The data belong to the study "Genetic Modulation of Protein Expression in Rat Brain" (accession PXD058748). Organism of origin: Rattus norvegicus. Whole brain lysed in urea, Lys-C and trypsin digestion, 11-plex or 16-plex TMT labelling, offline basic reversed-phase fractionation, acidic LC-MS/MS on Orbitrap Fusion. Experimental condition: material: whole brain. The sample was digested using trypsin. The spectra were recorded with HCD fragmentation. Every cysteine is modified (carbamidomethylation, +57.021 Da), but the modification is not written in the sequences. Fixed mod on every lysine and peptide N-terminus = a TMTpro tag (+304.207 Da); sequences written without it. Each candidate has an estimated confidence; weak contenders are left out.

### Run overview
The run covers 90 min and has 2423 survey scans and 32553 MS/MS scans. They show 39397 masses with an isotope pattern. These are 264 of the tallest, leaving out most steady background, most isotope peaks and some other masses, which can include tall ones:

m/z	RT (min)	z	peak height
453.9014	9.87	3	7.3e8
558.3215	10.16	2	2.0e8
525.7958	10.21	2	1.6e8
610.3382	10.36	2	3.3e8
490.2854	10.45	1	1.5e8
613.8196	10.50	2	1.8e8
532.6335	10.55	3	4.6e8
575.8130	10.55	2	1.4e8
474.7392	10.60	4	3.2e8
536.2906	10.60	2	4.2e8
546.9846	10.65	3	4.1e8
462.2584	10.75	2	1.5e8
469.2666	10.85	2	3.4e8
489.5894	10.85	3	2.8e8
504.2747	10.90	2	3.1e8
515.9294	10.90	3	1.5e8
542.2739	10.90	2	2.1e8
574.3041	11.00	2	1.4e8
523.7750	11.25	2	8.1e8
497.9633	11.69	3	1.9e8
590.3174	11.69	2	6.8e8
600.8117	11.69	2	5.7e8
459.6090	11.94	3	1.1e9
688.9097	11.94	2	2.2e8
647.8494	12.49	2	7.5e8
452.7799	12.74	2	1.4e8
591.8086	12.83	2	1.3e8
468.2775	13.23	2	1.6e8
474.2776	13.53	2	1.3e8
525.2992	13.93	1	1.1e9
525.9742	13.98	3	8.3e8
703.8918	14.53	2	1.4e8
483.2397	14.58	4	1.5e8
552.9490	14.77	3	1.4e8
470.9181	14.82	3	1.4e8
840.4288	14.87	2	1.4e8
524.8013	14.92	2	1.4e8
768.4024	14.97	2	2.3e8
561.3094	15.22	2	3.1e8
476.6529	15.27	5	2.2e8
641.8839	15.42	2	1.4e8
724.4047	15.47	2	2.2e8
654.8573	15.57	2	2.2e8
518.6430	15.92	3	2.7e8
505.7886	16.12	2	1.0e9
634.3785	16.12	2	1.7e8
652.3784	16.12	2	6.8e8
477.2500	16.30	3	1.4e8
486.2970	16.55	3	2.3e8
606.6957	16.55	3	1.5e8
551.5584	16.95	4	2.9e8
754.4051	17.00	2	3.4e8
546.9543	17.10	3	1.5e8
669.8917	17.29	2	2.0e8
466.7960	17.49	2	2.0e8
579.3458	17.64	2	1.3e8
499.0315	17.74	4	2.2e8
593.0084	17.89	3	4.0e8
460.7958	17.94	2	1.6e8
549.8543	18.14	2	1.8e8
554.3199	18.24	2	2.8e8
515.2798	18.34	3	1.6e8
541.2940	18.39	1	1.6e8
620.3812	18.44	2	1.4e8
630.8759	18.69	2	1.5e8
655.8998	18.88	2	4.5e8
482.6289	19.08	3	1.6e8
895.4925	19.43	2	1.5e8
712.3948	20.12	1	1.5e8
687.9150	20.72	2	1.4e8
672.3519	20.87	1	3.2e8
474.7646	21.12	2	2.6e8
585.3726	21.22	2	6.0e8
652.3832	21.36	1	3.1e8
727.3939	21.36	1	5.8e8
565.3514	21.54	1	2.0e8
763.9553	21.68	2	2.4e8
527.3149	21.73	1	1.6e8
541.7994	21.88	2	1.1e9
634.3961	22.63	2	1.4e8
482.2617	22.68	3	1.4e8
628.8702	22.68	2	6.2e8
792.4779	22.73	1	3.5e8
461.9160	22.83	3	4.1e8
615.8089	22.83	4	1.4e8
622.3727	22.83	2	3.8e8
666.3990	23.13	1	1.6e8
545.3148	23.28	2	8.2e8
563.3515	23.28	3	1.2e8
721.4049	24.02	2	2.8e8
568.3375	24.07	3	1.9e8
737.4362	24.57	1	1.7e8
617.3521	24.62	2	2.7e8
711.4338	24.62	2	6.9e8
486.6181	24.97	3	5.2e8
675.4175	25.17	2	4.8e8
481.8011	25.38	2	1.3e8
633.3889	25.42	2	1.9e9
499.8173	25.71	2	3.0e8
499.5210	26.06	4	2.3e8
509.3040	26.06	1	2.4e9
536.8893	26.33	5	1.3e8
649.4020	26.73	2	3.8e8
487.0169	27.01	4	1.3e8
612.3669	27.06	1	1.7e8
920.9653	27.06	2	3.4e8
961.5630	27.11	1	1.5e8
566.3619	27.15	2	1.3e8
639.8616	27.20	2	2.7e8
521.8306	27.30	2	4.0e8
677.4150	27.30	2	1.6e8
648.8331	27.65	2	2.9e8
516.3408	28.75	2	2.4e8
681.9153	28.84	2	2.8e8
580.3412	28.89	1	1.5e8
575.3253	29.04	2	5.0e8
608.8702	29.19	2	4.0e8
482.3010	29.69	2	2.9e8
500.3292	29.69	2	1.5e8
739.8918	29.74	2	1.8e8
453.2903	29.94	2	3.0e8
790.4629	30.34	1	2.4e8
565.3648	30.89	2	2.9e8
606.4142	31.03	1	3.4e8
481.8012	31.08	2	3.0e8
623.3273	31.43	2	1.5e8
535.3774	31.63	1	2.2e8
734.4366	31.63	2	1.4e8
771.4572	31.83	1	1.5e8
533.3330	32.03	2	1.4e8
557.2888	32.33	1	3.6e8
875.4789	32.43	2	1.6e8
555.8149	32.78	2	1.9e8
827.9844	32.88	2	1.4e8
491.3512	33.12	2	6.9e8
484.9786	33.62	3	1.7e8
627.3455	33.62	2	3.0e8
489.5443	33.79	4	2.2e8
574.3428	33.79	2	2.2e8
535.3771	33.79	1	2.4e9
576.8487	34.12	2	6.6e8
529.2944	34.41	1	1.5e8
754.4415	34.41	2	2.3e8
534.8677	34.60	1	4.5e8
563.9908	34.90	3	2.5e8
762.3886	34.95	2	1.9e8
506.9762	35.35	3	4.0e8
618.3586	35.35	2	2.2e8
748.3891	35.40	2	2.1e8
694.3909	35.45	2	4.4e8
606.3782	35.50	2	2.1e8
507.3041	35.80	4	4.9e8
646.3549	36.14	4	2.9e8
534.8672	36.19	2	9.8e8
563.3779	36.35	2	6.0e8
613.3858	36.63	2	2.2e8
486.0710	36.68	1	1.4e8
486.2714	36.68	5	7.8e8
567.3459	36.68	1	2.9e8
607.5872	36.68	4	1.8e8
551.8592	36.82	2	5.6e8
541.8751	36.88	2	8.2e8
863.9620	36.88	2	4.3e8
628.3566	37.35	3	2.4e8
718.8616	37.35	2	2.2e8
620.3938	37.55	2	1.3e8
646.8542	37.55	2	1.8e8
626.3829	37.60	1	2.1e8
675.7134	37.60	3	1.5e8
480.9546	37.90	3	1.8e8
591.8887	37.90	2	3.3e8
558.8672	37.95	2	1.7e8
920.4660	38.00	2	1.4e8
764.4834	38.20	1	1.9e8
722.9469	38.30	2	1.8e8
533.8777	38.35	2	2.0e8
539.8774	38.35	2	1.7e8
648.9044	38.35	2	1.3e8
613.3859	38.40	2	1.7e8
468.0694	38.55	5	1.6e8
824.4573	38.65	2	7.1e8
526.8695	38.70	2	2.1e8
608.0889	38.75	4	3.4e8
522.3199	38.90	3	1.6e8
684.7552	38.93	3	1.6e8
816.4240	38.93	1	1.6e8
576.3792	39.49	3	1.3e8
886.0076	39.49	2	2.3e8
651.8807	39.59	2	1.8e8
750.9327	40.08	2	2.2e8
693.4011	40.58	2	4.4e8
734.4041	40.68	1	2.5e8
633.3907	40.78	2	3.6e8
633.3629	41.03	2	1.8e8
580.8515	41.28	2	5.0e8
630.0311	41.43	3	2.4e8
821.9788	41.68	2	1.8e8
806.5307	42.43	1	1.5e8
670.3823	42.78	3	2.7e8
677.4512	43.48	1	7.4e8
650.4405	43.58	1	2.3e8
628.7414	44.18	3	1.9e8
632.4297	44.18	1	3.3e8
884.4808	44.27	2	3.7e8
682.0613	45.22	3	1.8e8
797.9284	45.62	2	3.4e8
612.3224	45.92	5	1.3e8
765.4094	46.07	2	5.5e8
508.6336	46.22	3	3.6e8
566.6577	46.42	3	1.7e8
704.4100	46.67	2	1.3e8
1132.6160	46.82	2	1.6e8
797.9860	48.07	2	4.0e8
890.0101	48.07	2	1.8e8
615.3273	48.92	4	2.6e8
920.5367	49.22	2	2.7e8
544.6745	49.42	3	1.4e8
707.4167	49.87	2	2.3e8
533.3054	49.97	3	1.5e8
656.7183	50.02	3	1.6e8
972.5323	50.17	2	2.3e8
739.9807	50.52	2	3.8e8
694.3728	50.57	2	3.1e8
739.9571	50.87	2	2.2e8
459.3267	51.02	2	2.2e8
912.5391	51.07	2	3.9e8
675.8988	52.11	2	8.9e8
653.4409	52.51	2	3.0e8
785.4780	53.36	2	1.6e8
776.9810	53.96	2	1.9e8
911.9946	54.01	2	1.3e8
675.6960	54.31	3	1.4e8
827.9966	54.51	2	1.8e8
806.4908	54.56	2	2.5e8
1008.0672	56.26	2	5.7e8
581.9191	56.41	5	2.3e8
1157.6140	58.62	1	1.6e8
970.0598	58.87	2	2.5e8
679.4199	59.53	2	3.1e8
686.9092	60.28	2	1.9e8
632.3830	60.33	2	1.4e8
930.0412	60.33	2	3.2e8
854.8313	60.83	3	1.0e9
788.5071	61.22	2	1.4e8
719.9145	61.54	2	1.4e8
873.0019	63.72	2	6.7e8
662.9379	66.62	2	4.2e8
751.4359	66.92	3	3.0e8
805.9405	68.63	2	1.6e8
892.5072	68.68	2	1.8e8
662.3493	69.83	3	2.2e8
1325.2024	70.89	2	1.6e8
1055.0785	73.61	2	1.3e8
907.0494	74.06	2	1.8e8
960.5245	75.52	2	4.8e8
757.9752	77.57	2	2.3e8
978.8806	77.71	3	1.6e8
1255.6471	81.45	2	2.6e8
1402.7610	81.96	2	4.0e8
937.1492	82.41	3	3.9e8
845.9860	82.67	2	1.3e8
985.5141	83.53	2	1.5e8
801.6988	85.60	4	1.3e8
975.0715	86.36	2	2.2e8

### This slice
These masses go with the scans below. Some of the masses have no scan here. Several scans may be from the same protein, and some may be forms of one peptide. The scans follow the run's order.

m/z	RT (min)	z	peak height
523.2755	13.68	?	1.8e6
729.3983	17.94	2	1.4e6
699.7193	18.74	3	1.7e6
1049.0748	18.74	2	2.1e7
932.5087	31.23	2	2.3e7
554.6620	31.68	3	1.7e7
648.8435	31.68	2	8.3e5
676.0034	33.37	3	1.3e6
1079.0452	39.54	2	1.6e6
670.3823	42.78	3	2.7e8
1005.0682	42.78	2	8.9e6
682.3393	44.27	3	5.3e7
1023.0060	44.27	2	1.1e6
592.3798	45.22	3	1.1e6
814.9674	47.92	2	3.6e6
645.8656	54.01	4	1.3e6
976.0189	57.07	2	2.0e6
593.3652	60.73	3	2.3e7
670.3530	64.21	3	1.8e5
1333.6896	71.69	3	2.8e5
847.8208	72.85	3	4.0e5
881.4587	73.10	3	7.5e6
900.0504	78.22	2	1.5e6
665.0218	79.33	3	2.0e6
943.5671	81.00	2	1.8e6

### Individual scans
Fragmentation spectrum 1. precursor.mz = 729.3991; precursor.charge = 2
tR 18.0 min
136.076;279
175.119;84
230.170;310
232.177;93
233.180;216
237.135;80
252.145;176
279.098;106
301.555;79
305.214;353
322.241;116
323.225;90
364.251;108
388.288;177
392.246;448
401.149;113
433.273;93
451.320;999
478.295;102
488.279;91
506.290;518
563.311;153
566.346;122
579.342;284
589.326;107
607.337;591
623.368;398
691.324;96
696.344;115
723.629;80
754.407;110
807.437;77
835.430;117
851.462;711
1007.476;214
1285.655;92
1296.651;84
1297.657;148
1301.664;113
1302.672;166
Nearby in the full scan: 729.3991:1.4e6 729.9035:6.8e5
Explained peaks:
451.320: y1 +K
566.346: y2 +D
623.368: y3 +G
754.407: y4 +M
851.462: y5 +P
392.246: b1 +S
506.290: b2 +N
607.337: b3 +T
835.430: b5 +PM
1007.476: b7 +GD
488.279: b2-H2O
589.326: b3-H2O
364.251: a1
478.295: a2
579.342: a3
807.437: a5
401.149: internal PMGD
305.214: cleaved tag
Proposed sequence: SNTPMGDK
Confidence: 99%
Also possible: -
Source protein: E3 ubiquitin-protein ligase UBR4 (Ubr4, Q2TL32)

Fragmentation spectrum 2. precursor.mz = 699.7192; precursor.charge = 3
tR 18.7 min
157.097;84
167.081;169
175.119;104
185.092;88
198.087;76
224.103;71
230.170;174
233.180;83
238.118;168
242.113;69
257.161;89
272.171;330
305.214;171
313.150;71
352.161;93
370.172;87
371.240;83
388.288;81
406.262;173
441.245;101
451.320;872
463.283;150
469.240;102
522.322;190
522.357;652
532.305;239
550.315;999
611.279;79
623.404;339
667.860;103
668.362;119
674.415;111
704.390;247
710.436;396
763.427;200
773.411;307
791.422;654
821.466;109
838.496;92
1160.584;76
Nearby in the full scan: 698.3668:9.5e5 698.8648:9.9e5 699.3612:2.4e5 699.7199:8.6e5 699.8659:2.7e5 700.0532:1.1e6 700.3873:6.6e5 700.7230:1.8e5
Explained peaks:
451.320: y1 +K
522.357: y2 +A
623.404: y3 +T
710.436: y4 +S
838.496: y5 +Q
406.262: b1 +T
463.283: b2 +G
550.315: b3 +S
704.390: b5 +PG
791.422: b6 +S
1160.584: b11
821.466: y5-NH3
532.305: b3-H2O
773.411: b6-H2O
522.322: a3
763.427: a6
157.097: internal GV
167.081: internal SP-H2O
185.092: internal SP
224.103: internal GSP-H2O
242.113: internal GSP
313.150: internal PSAG
370.172: internal PSAGG
469.240: internal PSAGGV
305.214: cleaved tag
Proposed sequence: TGSPGSPSAGGVQSTAK
Confidence: 99%
Also possible: -
Source protein: Cytoplasmic dynein 1 light intermediate chain 2 (Dync1li2, Q62698)

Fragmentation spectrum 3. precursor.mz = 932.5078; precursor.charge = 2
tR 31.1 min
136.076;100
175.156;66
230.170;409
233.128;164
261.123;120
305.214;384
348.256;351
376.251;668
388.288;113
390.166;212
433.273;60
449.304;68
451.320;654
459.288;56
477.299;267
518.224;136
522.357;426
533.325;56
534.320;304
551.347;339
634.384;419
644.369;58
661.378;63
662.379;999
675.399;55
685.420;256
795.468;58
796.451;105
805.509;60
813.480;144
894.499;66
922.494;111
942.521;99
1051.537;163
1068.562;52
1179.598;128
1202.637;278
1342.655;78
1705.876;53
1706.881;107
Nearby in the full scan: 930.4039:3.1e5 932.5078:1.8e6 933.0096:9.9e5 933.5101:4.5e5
Explained peaks:
451.320: y1 +K
522.357: y2 +A
685.420: y3 +Y
813.480: y4 +Q
942.521: y5 +E
1202.637: y7 +PY
376.251: b1 +A
477.299: b2 +T
534.320: b3 +G
662.379: b4 +Q
922.494: b6 +PY
1051.537: b7 +E
1179.598: b8 +Q
1342.655: b9 +Y
795.468: y4-H2O
796.451: y4-NH3
459.288: b2-H2O
644.369: b4-H2O
348.256: a1
449.304: a2
634.384: a4
894.499: a6
233.128: internal PY-CO
261.123: internal PY
390.166: internal PYE
518.224: internal QPYE
136.076: imm Y
305.214: cleaved tag
Proposed sequence: ATGQPYEQYAK
Confidence: 99%
Also possible: -
Source protein: Auxilin (Dnajc6, A0A8I6AMT9)

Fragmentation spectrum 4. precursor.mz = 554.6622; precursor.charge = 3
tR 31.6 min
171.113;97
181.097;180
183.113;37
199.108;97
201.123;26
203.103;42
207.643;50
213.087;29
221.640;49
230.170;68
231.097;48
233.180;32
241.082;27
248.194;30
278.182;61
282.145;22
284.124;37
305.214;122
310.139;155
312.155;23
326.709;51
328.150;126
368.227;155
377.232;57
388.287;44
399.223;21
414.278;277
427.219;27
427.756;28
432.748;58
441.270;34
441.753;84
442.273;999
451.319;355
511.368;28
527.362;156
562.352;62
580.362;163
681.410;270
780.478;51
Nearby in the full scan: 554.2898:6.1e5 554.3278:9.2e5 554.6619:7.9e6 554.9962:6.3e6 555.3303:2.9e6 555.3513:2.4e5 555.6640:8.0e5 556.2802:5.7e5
Explained peaks:
451.319: y1 +K
580.362: y2 +E
681.410: y3 +T
780.478: y4 +V
562.352: y2-H2O
305.214: cleaved tag
Proposed sequence: MLVSFVTEK
Confidence: 60%
Also possible: -
Source protein: Olfactory receptor (Or8g20, A0A8I6A7I9), if the peptide is right

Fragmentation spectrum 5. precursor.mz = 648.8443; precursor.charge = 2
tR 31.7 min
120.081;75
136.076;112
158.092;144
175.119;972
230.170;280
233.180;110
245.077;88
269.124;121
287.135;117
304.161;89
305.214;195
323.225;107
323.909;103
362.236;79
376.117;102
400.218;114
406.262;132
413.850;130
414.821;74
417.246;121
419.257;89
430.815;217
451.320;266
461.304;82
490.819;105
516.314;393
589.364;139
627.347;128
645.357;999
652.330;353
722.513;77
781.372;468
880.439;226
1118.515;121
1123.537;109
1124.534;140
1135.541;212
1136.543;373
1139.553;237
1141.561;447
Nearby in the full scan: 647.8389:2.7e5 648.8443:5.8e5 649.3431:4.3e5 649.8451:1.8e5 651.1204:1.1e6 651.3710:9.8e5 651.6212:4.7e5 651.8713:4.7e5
Explained peaks:
175.119: y1 +R
304.161: y2 +E
417.246: y3 +I
516.314: y4 +V
645.357: y5 +E
406.262: b1 +T
652.330: b3 +MD
781.372: b4 +E
880.439: b5 +V
158.092: y1-NH3
287.135: y2-NH3
400.218: y3-NH3
627.347: y5-H2O
245.077: internal DE
376.117: internal MDE
305.214: cleaved tag
Proposed sequence: TMDEVIER
Confidence: 99%
Also possible: -
Source protein: Retinal dehydrogenase 2 (Aldh1a2, Q63639)

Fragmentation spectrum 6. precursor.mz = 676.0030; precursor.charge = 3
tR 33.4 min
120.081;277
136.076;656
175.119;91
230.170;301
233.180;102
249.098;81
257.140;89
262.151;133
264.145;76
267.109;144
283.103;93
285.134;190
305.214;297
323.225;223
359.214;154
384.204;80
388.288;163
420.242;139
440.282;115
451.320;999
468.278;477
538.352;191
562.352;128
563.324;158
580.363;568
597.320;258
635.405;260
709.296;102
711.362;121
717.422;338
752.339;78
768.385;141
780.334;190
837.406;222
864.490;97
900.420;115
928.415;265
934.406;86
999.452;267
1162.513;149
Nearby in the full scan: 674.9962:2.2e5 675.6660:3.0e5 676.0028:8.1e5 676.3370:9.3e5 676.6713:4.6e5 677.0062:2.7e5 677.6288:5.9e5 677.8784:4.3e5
Explained peaks:
451.320: y1 +K
580.363: y2 +E
717.422: y3 +H
359.214: y3(2+)
864.490: y4 +F
468.278: b1 +Y
597.320: b2 +E
711.362: b3 +N
768.385: b4 +G
928.415: b5 +C
999.452: b6 +A
1162.513: b7 +Y
562.352: y2-H2O
440.282: a1
900.420: a5
249.098: internal HE-H2O
257.140: internal FH-CO
267.109: internal HE
285.134: internal FH
120.081: imm F
136.076: imm Y
305.214: cleaved tag
Proposed sequence: YENGCAYFHEK
Confidence: 99%
Also possible: -
Source protein: Pyridoxal-dependent decarboxylase domain-containing protein 1 (Pdxdc1, A0A1W2Q6L1)

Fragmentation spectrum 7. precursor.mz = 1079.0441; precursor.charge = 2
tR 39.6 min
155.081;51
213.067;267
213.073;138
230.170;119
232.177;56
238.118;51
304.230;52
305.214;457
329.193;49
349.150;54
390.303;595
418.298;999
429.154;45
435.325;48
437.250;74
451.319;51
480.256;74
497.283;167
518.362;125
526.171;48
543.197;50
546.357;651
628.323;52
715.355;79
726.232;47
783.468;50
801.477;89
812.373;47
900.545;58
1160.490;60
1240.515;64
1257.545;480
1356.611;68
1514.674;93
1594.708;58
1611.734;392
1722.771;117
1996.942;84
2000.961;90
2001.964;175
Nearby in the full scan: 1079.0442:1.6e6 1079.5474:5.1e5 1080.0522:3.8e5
Explained peaks:
329.193: y3 +GPR
497.283: y5 +PA
628.323: y6 +M
715.355: y7 +S
1160.490: y11
1257.545: y12 +P
1356.611: y13 +V
1514.674: y15 +GT
1611.734: y16 +P
418.298: b1 +I
546.357: b2 +Q
801.477: b5 +PGT
900.545: b6 +V
480.256: y5-NH3
812.373: y8-NH3
1240.515: y12-NH3
1594.708: y16-NH3
1722.771: y17-NH3
783.468: b5-H2O
390.303: a1
518.362: a2
155.081: internal PG
429.154: internal PGCN
543.197: internal PGCNN
305.214: cleaved tag
Proposed sequence: IQPGTVPGCNNSMPAGPR
Confidence: 99%
Also possible: -
Source protein: Phospholipid phosphatase-related protein type 4 (Plppr4, Q7TMB7)

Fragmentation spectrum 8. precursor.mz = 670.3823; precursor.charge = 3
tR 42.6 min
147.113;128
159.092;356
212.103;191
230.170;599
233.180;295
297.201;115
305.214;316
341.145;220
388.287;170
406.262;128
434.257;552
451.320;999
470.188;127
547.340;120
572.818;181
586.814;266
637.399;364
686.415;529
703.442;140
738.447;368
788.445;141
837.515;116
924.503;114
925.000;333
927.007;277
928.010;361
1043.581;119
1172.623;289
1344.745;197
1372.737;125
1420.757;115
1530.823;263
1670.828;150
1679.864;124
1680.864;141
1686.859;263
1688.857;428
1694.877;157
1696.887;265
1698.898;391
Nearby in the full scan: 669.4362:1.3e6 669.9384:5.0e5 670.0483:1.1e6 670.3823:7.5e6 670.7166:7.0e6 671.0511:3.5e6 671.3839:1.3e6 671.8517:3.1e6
Explained peaks:
451.320: y1 +K
637.399: y2 +W
738.447: y3 +T
837.515: y4 +V
788.445: y10(2+)
434.257: b1 +E
547.340: b2 +L
703.442: b3 +R
1043.581: b6 +PNE
1172.623: b7 +E
586.814: b7(2+)
1372.737: b9 +VT
686.415: b3-NH3
406.262: a1
1344.745: a9
212.103: internal PN
341.145: internal PNE
470.188: internal PNEE
159.092: imm W
305.214: cleaved tag
Proposed sequence: ELRPNEEVTWK
Confidence: 99%
Also possible: -
Source protein: NADH dehydrogenase [ubiquinone] 1 beta subcomplex subunit 1 (Ndufb1, P0DN35)

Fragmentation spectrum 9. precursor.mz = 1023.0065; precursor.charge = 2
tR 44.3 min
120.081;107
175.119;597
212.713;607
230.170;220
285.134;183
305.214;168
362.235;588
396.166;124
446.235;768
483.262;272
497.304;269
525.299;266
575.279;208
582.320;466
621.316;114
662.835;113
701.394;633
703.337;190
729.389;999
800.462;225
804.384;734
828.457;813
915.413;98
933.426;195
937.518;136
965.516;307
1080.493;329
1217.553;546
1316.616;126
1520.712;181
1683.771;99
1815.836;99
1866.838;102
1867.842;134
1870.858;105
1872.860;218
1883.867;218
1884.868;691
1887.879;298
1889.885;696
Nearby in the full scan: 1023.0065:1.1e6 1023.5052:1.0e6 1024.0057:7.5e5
Explained peaks:
175.119: y1 +R
446.235: y4 +AAE
575.279: y5 +E
703.337: y6 +Q
804.384: y7 +T
933.426: y8 +E
1080.493: y9 +F
1217.553: y10 +H
1316.616: y11 +V
1520.712: y13 +GF
1683.771: y14 +Y
362.235: b1 +G
525.299: b2 +Y
582.320: b3 +G
729.389: b4 +F
828.457: b5 +V
965.516: b6 +H
621.316: b8(2+) +FE
915.413: y8-H2O
662.835: b9-H2O(2+)
497.304: a2
701.394: a4
800.462: a5
937.518: a6
285.134: internal HF
120.081: imm F
305.214: cleaved tag
Proposed sequence: GYGFVHFETQEAAER
Confidence: 99%
Also possible: -
Source protein: Polyadenylate-binding protein 1 (Pabpc1, Q9EPH8)

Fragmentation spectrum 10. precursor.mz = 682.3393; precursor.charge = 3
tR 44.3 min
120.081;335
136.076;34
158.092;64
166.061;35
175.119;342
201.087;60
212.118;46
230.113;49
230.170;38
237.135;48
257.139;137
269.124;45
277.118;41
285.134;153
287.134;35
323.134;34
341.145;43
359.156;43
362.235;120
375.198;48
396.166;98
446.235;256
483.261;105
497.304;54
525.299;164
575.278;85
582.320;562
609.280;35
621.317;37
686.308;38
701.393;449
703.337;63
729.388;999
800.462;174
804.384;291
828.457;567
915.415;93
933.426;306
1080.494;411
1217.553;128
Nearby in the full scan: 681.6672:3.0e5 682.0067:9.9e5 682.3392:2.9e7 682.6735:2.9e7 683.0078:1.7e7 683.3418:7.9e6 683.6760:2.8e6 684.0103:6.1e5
Same neutral mass as scan 9, at another charge and at about the same time. Shared peaks include that scan's y1, y4, y5, y6, y7, y8, y9 and y10.
Explained peaks:
175.119: y1 +R
375.198: y3 +AE
446.235: y4 +A
575.278: y5 +E
703.337: y6 +Q
804.384: y7 +T
933.426: y8 +E
1080.494: y9 +F
1217.553: y10 +H
609.280: y10(2+)
362.235: b1 +G
525.299: b2 +Y
582.320: b3 +G
729.388: b4 +F
828.457: b5 +V
483.261: b6(2+) +H
621.317: b8(2+) +FE
158.092: y1-NH3
287.134: y2-NH3
686.308: y6-NH3
915.415: y8-H2O
497.304: a2
701.393: a4
800.462: a5
201.087: internal EA
230.113: internal TQ
237.135: internal VH
257.139: internal HF-CO
277.118: internal FE
285.134: internal HF
341.145: internal ETQ-H2O
359.156: internal ETQ
120.081: imm F
136.076: imm Y
Proposed sequence: GYGFVHFETQEAAER
Confidence: 99%
Also possible: -
Source protein: Polyadenylate-binding protein 1 (Pabpc1, Q9EPH8)

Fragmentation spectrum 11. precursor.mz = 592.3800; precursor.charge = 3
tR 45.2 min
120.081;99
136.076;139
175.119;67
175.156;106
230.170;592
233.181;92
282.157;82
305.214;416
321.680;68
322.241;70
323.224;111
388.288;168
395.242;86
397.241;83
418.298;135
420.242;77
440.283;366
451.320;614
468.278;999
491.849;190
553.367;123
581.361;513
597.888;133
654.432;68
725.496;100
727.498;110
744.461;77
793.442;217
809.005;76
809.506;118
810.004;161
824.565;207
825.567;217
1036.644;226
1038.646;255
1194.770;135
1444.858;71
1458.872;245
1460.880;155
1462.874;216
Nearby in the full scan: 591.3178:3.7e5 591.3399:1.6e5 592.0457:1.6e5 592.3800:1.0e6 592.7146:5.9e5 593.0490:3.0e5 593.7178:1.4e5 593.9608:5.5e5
Explained peaks:
451.320: y1 +K
491.849: y3(2+) +VK
1194.770: y5 +PD
597.888: y5(2+)
654.432: y6(2+) +L
468.278: b1 +Y
581.361: b2 +L
793.442: b4 +PD
440.283: a1
553.367: a2
744.461: internal PDVK
136.076: imm Y
305.214: cleaved tag
Proposed sequence: YLPDVKK
Confidence: 65%
Also possible: -
Source protein: All-trans-retinol 13,14-reductase (Retsat, Q8VHE9), if the peptide is right

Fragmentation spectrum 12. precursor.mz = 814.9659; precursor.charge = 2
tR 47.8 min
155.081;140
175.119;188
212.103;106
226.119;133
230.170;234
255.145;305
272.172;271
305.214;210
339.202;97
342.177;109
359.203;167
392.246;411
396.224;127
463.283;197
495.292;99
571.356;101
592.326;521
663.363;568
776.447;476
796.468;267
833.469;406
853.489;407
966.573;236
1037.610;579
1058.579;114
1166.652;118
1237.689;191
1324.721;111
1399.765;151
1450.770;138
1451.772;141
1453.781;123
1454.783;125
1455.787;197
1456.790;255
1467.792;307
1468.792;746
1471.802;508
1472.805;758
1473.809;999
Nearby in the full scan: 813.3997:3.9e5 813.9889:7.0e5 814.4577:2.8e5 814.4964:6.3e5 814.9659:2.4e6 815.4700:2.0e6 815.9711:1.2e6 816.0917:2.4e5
Explained peaks:
175.119: y1 +R
272.172: y2 +P
359.203: y3 +S
571.356: y5 +LV
796.468: y8 +PGA
853.489: y9 +G
966.573: y10 +L
1037.610: y11 +A
1166.652: y12 +E
1237.689: y13 +A
392.246: b1 +S
463.283: b2 +A
592.326: b3 +E
663.363: b4 +A
776.447: b5 +L
833.469: b6 +G
1058.579: b9 +PGA
255.145: y2-NH3
342.177: y3-NH3
155.081: internal GP
212.103: internal GPG
226.119: internal PGA
339.202: internal ALGP
305.214: cleaved tag
Proposed sequence: SAEALGPGALVSPR
Confidence: 99%
Also possible: -
Source protein: Rho GTPase activating protein 23 (Arhgap23, F1M2D4)

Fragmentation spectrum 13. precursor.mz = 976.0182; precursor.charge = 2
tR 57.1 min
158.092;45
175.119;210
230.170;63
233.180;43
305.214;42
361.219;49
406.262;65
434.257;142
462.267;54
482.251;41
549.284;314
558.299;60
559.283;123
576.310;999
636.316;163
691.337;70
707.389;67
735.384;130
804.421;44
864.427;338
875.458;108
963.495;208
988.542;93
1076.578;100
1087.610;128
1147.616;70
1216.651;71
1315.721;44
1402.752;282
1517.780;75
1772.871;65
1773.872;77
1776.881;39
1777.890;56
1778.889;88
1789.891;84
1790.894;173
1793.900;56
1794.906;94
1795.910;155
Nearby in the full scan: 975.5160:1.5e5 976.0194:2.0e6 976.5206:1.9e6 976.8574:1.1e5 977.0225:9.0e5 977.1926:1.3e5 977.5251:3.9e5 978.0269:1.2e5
Explained peaks:
175.119: y1 +R
361.219: y3 +SV
462.267: y4 +T
576.310: y5 +N
691.337: y6 +D
804.421: y7 +I
875.458: y8 +A
988.542: y9 +L
1087.610: y10 +V
1216.651: y11 +E
1315.721: y12 +V
1402.752: y13 +S
1517.780: y14 +D
434.257: b1 +E
549.284: b2 +D
636.316: b3 +S
735.384: b4 +V
864.427: b5 +E
963.495: b6 +V
1076.578: b7 +L
1147.616: b8 +A
158.092: y1-NH3
558.299: y5-H2O
559.283: y5-NH3
406.262: a1
707.389: a4
305.214: cleaved tag
Proposed sequence: EDSVEVLAIDNTSVR
Confidence: 99%
Also possible: -
Source protein: Methylmalonyl-CoA mutase, mitochondrial (Mmut, D3ZKG1)

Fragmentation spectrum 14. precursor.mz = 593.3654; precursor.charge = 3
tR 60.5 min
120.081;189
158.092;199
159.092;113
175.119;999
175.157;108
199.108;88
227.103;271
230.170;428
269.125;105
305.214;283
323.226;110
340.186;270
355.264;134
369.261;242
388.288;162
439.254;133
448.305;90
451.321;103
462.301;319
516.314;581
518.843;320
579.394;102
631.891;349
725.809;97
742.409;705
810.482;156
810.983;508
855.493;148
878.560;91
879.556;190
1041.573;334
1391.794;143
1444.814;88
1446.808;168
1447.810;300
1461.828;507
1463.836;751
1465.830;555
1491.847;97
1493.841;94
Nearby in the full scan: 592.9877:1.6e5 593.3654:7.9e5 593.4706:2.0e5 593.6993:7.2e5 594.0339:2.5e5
Explained peaks:
175.119: y1 +R
516.314: y4 +LVE
742.409: y6 +PE
855.493: y7 +L
1041.573: y8 +W
369.261: b1(2+) +K
462.301: b2(2+) +W
518.843: b3(2+) +L
631.891: b5(2+) +PE
158.092: y1-NH3
199.108: internal PE-CO
227.103: internal PE
340.186: internal LPE
439.254: internal PELV
159.092: imm W
305.214: cleaved tag
Proposed sequence: KWLPELVER
Confidence: 99%
Also possible: -
Source protein: Methylmalonate-semialdehyde/malonate-semialdehyde dehydrogenase [acylating], mitochondrial (Aldh6a1, Q02253)

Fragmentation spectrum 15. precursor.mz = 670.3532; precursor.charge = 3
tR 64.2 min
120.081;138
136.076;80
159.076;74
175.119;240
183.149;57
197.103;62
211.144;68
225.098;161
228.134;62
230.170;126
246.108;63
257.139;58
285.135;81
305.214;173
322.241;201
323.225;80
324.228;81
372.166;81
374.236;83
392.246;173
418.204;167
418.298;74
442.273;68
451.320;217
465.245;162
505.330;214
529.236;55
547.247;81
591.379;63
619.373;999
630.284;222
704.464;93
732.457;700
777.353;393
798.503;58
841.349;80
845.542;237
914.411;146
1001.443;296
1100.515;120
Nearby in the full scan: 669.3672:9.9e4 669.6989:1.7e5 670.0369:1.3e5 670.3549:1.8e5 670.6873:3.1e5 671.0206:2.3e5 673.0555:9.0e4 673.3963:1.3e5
Explained peaks:
175.119: y1 +R
418.204: y3 +NE
547.247: y4 +E
841.349: y6 +FM[Oxidation]
392.246: b1 +S
505.330: b2 +L
619.373: b3 +N
732.457: b4 +L
845.542: b5 +L
529.236: y4-H2O
630.284: y5-CH4SO
777.353: y6-CH4SO
914.411: y7-CH4SO
1001.443: y8-CH4SO
1100.515: y9-CH4SO
591.379: a3
704.464: a4
197.103: internal SH-CO
225.098: internal SH
228.134: internal LN
257.139: internal HF-CO
285.135: internal HF
372.166: internal SHF
120.081: imm F
305.214: cleaved tag
Proposed sequence: SLNLLVSHFM[Oxidation]ENER
Confidence: 99%
Also possible: -
Source protein: Ephexin-1 (Ngef, Q5BKC9)

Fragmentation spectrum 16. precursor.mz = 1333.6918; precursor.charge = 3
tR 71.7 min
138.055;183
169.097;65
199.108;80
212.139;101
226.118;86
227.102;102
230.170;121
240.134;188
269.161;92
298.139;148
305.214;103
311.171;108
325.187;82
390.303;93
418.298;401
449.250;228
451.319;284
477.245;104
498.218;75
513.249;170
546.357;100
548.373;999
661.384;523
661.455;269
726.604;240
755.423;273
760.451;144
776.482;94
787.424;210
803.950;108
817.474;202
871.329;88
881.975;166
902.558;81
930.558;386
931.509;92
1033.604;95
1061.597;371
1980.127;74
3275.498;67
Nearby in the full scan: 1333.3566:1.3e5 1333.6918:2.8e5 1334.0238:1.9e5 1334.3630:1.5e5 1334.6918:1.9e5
Explained peaks:
451.319: y1 +K
548.373: y2 +P
661.455: y3 +L
776.482: y4 +D
418.298: b1 +I
546.357: b2 +Q
661.384: b3 +D
760.451: b4 +V
817.474: b5 +G
930.558: b6 +L
1061.597: b7 +M
390.303: a1
902.558: a6
1033.604: a7
169.097: internal PA
199.108: internal PE-CO
226.118: internal PGA
227.102: internal PE
240.134: internal PAA
298.139: internal APE
311.171: internal PAAA
325.187: internal VPGA
498.218: internal PEAAE
305.214: cleaved tag
Proposed sequence: IQDVGLMPM[Oxidation]GGM[Oxidation]VPGAVPAAAPAPEAAEEEDLPK
Confidence: 90%
Also possible: -
Source protein: Large ribosomal subunit protein bL12m (Mrpl12, D3ZXF9)

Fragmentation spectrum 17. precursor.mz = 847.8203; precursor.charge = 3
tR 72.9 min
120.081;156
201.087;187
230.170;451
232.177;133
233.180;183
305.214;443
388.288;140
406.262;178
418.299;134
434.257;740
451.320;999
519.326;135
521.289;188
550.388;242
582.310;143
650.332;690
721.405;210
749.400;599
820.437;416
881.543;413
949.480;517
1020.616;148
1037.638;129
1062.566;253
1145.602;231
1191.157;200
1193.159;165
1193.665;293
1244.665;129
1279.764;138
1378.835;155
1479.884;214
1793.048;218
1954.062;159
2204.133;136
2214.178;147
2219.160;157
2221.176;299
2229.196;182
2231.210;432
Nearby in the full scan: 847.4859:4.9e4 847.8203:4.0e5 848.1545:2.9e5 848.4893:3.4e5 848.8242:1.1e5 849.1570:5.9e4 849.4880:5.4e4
Explained peaks:
451.320: y1 +K
550.388: y2 +V
881.543: y5 +PSF
1037.638: y6 +R
519.326: y6(2+)
1279.764: y8 +LE
1378.835: y9 +V
1479.884: y10 +T
1793.048: y13 +AEL
434.257: b1 +E
521.289: b2 +S
650.332: b3 +E
749.400: b4 +V
820.437: b5 +A
949.480: b6 +E
1062.566: b7 +L
1020.616: y6-NH3
1145.602: b8-H2O
1244.665: b9-H2O
406.262: a1
721.405: a4
201.087: internal AE
120.081: imm F
305.214: cleaved tag
Proposed sequence: ESEVAELTVLERPSFVK
Confidence: 99%
Also possible: -
Source protein: Roundabout guidance receptor 1 (Robo1, A0ABK0M7Y2)

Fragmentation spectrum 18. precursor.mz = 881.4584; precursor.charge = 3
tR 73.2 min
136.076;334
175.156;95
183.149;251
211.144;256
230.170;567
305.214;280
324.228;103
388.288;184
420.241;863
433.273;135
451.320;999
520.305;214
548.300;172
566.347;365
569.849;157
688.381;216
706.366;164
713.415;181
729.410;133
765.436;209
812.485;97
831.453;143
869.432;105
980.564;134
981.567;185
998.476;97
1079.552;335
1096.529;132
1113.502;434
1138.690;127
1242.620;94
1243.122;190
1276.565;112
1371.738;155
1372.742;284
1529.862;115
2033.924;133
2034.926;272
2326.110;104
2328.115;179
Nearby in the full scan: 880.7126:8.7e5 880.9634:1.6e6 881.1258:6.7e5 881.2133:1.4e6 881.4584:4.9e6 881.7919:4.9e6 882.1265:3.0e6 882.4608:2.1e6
Explained peaks:
451.320: y1 +K
566.347: y2 +D
713.415: y3 +F
812.485: y4 +V
1138.690: y7 +GLR
569.849: y7(2+)
1529.862: y10 +YVE
765.436: y10(2+)
420.241: b1 +D
548.300: b2 +Q
706.366: b4 +GT
869.432: b5 +Y
998.476: b6 +E
1113.502: b7 +D
1276.565: b8 +Y
1096.529: b16(2+)
520.305: a2
136.076: imm Y
305.214: cleaved tag
Proposed sequence: DQGTYEDYVEGLRVFDK
Confidence: 99%
Also possible: -
Source protein: Myosin light polypeptide 6 (Myl6, Q64119)

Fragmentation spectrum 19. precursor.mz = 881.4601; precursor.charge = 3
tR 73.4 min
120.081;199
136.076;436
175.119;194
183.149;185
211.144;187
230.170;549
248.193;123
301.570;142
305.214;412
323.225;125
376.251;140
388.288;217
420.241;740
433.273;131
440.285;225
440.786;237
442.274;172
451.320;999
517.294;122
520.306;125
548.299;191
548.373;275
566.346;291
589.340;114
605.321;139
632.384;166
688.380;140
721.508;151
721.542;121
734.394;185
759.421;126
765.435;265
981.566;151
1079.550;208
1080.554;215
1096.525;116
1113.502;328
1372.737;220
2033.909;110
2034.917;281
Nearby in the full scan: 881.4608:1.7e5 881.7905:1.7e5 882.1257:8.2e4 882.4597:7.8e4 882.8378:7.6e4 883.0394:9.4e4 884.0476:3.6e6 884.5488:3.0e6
Same precursor as scan 18 and at about the same time. Recurring here: that scan's b1, b2, b7, b16(2+), y1, y2 and y10(2+).
Explained peaks:
451.320: y1 +K
566.346: y2 +D
765.435: y10(2+)
420.241: b1 +D
548.299: b2 +Q
605.321: b3 +G
1113.502: b7
1096.525: b16(2+)
520.306: a2
120.081: imm F
136.076: imm Y
305.214: cleaved tag
Proposed sequence: DQGTYEDYVEGLRVFDK
Confidence: 90%
Also possible: -
Source protein: Myosin light polypeptide 6 (Myl6, Q64119)

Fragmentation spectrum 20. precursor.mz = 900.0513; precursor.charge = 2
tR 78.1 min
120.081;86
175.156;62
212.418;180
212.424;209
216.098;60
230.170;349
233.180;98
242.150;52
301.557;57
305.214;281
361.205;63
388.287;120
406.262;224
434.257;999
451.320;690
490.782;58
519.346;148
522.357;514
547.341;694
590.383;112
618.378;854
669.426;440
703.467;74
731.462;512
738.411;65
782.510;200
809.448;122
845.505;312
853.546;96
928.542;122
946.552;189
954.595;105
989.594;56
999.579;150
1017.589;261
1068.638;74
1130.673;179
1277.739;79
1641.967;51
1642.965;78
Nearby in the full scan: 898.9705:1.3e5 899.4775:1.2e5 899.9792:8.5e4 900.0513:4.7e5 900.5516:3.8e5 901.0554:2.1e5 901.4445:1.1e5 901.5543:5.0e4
Explained peaks:
451.320: y1 +K
522.357: y2 +A
669.426: y3 +F
782.510: y4 +L
853.546: y5 +A
954.595: y6 +T
1068.638: y7 +N
434.257: b1 +E
547.341: b2 +L
618.378: b3 +A
731.462: b4 +L
845.505: b5 +N
946.552: b6 +T
1017.589: b7 +A
1130.673: b8 +L
1277.739: b9 +F
928.542: b6-H2O
999.579: b7-H2O
406.262: a1
519.346: a2
590.383: a3
703.467: a4
989.594: a7
216.098: internal NT
120.081: imm F
305.214: cleaved tag
Proposed sequence: ELALNTALFAK
Confidence: 99%
Also possible: -
Source protein: Sorting nexin-1 (Snx1, Q99N27)

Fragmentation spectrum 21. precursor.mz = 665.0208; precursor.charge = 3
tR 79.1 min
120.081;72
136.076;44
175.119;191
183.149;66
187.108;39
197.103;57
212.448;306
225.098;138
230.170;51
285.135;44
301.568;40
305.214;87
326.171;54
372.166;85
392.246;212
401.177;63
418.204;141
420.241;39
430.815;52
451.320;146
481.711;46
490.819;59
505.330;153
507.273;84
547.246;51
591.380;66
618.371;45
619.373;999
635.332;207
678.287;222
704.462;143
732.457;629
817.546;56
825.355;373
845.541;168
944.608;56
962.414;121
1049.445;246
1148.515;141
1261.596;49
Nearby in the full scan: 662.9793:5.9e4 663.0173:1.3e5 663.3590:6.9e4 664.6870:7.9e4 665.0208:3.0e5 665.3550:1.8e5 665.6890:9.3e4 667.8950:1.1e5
Compared with scan 15, the neutral mass is about 16.00 Da lighter. Recurring here: that scan's b1, b2, b3, b4, b5, y1, y3 and y4. Shifted by that mass: scan 15's y6 to 825.355.
Explained peaks:
175.119: y1 +R
418.204: y3 +NE
547.246: y4 +E
678.287: y5 +M
825.355: y6 +F
962.414: y7 +H
481.711: y7(2+)
1049.445: y8 +S
1148.515: y9 +V
1261.596: y10 +L
392.246: b1 +S
505.330: b2 +L
619.373: b3 +N
732.457: b4 +L
845.541: b5 +L
944.608: b6 +V
401.177: y3-NH3
591.380: a3
704.462: a4
817.546: a5
187.108: internal VS
197.103: internal SH-CO
225.098: internal SH
285.135: internal HF
372.166: internal SHF
120.081: imm F
305.214: cleaved tag
Proposed sequence: SLNLLVSHFMENER
Confidence: 99%
Also possible: -
Source protein: Ephexin-1 (Ngef, Q5BKC9)

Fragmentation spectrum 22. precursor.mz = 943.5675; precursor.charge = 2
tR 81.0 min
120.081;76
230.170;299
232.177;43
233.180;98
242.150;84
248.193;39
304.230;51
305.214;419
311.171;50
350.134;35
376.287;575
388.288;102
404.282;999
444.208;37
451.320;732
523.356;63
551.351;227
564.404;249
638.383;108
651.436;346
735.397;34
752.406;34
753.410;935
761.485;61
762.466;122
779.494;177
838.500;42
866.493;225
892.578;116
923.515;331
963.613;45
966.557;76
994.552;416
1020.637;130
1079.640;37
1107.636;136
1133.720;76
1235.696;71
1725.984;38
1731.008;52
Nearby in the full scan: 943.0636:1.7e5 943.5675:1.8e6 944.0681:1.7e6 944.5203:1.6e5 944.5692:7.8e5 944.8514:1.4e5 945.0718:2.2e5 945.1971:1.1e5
Explained peaks:
451.320: y1 +K
564.404: y2 +L
651.436: y3 +S
779.494: y4 +Q
892.578: y5 +I
963.613: y6 +A
1020.637: y7 +G
1133.720: y8 +I
404.282: b1 +V
551.351: b2 +F
638.383: b3 +S
753.410: b4 +D
866.493: b5 +I
923.515: b6 +G
994.552: b7 +A
1107.636: b8 +I
1235.696: b9 +Q
761.485: y4-H2O
762.466: y4-NH3
735.397: b4-H2O
376.287: a1
523.356: a2
838.500: a5
966.557: a7
1079.640: a8
242.150: internal IQ
350.134: internal FSD
120.081: imm F
305.214: cleaved tag
Proposed sequence: VFSDIGAIQSLK
Confidence: 99%
Also possible: -
Source protein: NAD(+) hydrolase SARM1 (Sarm1, D3ZUM2)

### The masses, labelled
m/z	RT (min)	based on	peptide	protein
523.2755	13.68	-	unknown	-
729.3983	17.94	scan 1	SNTPMGDK	Ubr4
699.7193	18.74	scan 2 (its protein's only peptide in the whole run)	TGSPGSPSAGGVQSTAK	Dync1li2 (rests on one peptide)
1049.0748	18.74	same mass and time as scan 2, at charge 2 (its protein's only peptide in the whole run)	TGSPGSPSAGGVQSTAK	Dync1li2 (rests on one peptide)
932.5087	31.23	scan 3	ATGQPYEQYAK	Dnajc6
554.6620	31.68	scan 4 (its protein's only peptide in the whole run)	MLVSFVTEK (uncertain)	Or8g20, if the peptide is right (rests on one peptide)
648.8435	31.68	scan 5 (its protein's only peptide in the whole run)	TMDEVIER	Aldh1a2 (rests on one peptide)
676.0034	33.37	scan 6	YENGCAYFHEK	Pdxdc1
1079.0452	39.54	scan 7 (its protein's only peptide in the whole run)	IQPGTVPGCNNSMPAGPR	Plppr4 (rests on one peptide)
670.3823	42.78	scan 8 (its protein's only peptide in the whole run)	ELRPNEEVTWK	Ndufb1 (rests on one peptide)
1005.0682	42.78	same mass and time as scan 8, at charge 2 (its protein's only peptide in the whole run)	ELRPNEEVTWK	Ndufb1 (rests on one peptide)
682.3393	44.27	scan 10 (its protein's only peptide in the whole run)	GYGFVHFETQEAAER	Pabpc1 (rests on one peptide)
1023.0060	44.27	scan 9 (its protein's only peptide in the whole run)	GYGFVHFETQEAAER	Pabpc1 (rests on one peptide)
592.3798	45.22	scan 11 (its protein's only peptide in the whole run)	YLPDVKK (uncertain)	Retsat, if the peptide is right (rests on one peptide)
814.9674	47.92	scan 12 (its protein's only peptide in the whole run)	SAEALGPGALVSPR	Arhgap23 (rests on one peptide)
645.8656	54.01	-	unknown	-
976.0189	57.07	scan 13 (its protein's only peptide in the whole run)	EDSVEVLAIDNTSVR	Mmut (rests on one peptide)
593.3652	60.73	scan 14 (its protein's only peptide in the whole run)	KWLPELVER	Aldh6a1 (rests on one peptide)
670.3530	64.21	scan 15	SLNLLVSHFM[Oxidation]ENER	Ngef
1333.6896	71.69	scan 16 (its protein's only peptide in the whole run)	IQDVGLMPM[Oxidation]GGM[Oxidation]VPGAVPAAAPAPEAAEEEDLPK	Mrpl12 (rests on one peptide)
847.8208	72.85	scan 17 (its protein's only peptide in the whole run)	ESEVAELTVLERPSFVK	Robo1 (rests on one peptide)
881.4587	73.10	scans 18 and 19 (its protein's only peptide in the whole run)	DQGTYEDYVEGLRVFDK	Myl6 (rests on one peptide)
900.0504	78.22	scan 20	ELALNTALFAK	Snx1
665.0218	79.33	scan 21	SLNLLVSHFMENER	Ngef
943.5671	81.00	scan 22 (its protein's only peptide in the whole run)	VFSDIGAIQSLK	Sarm1 (rests on one peptide)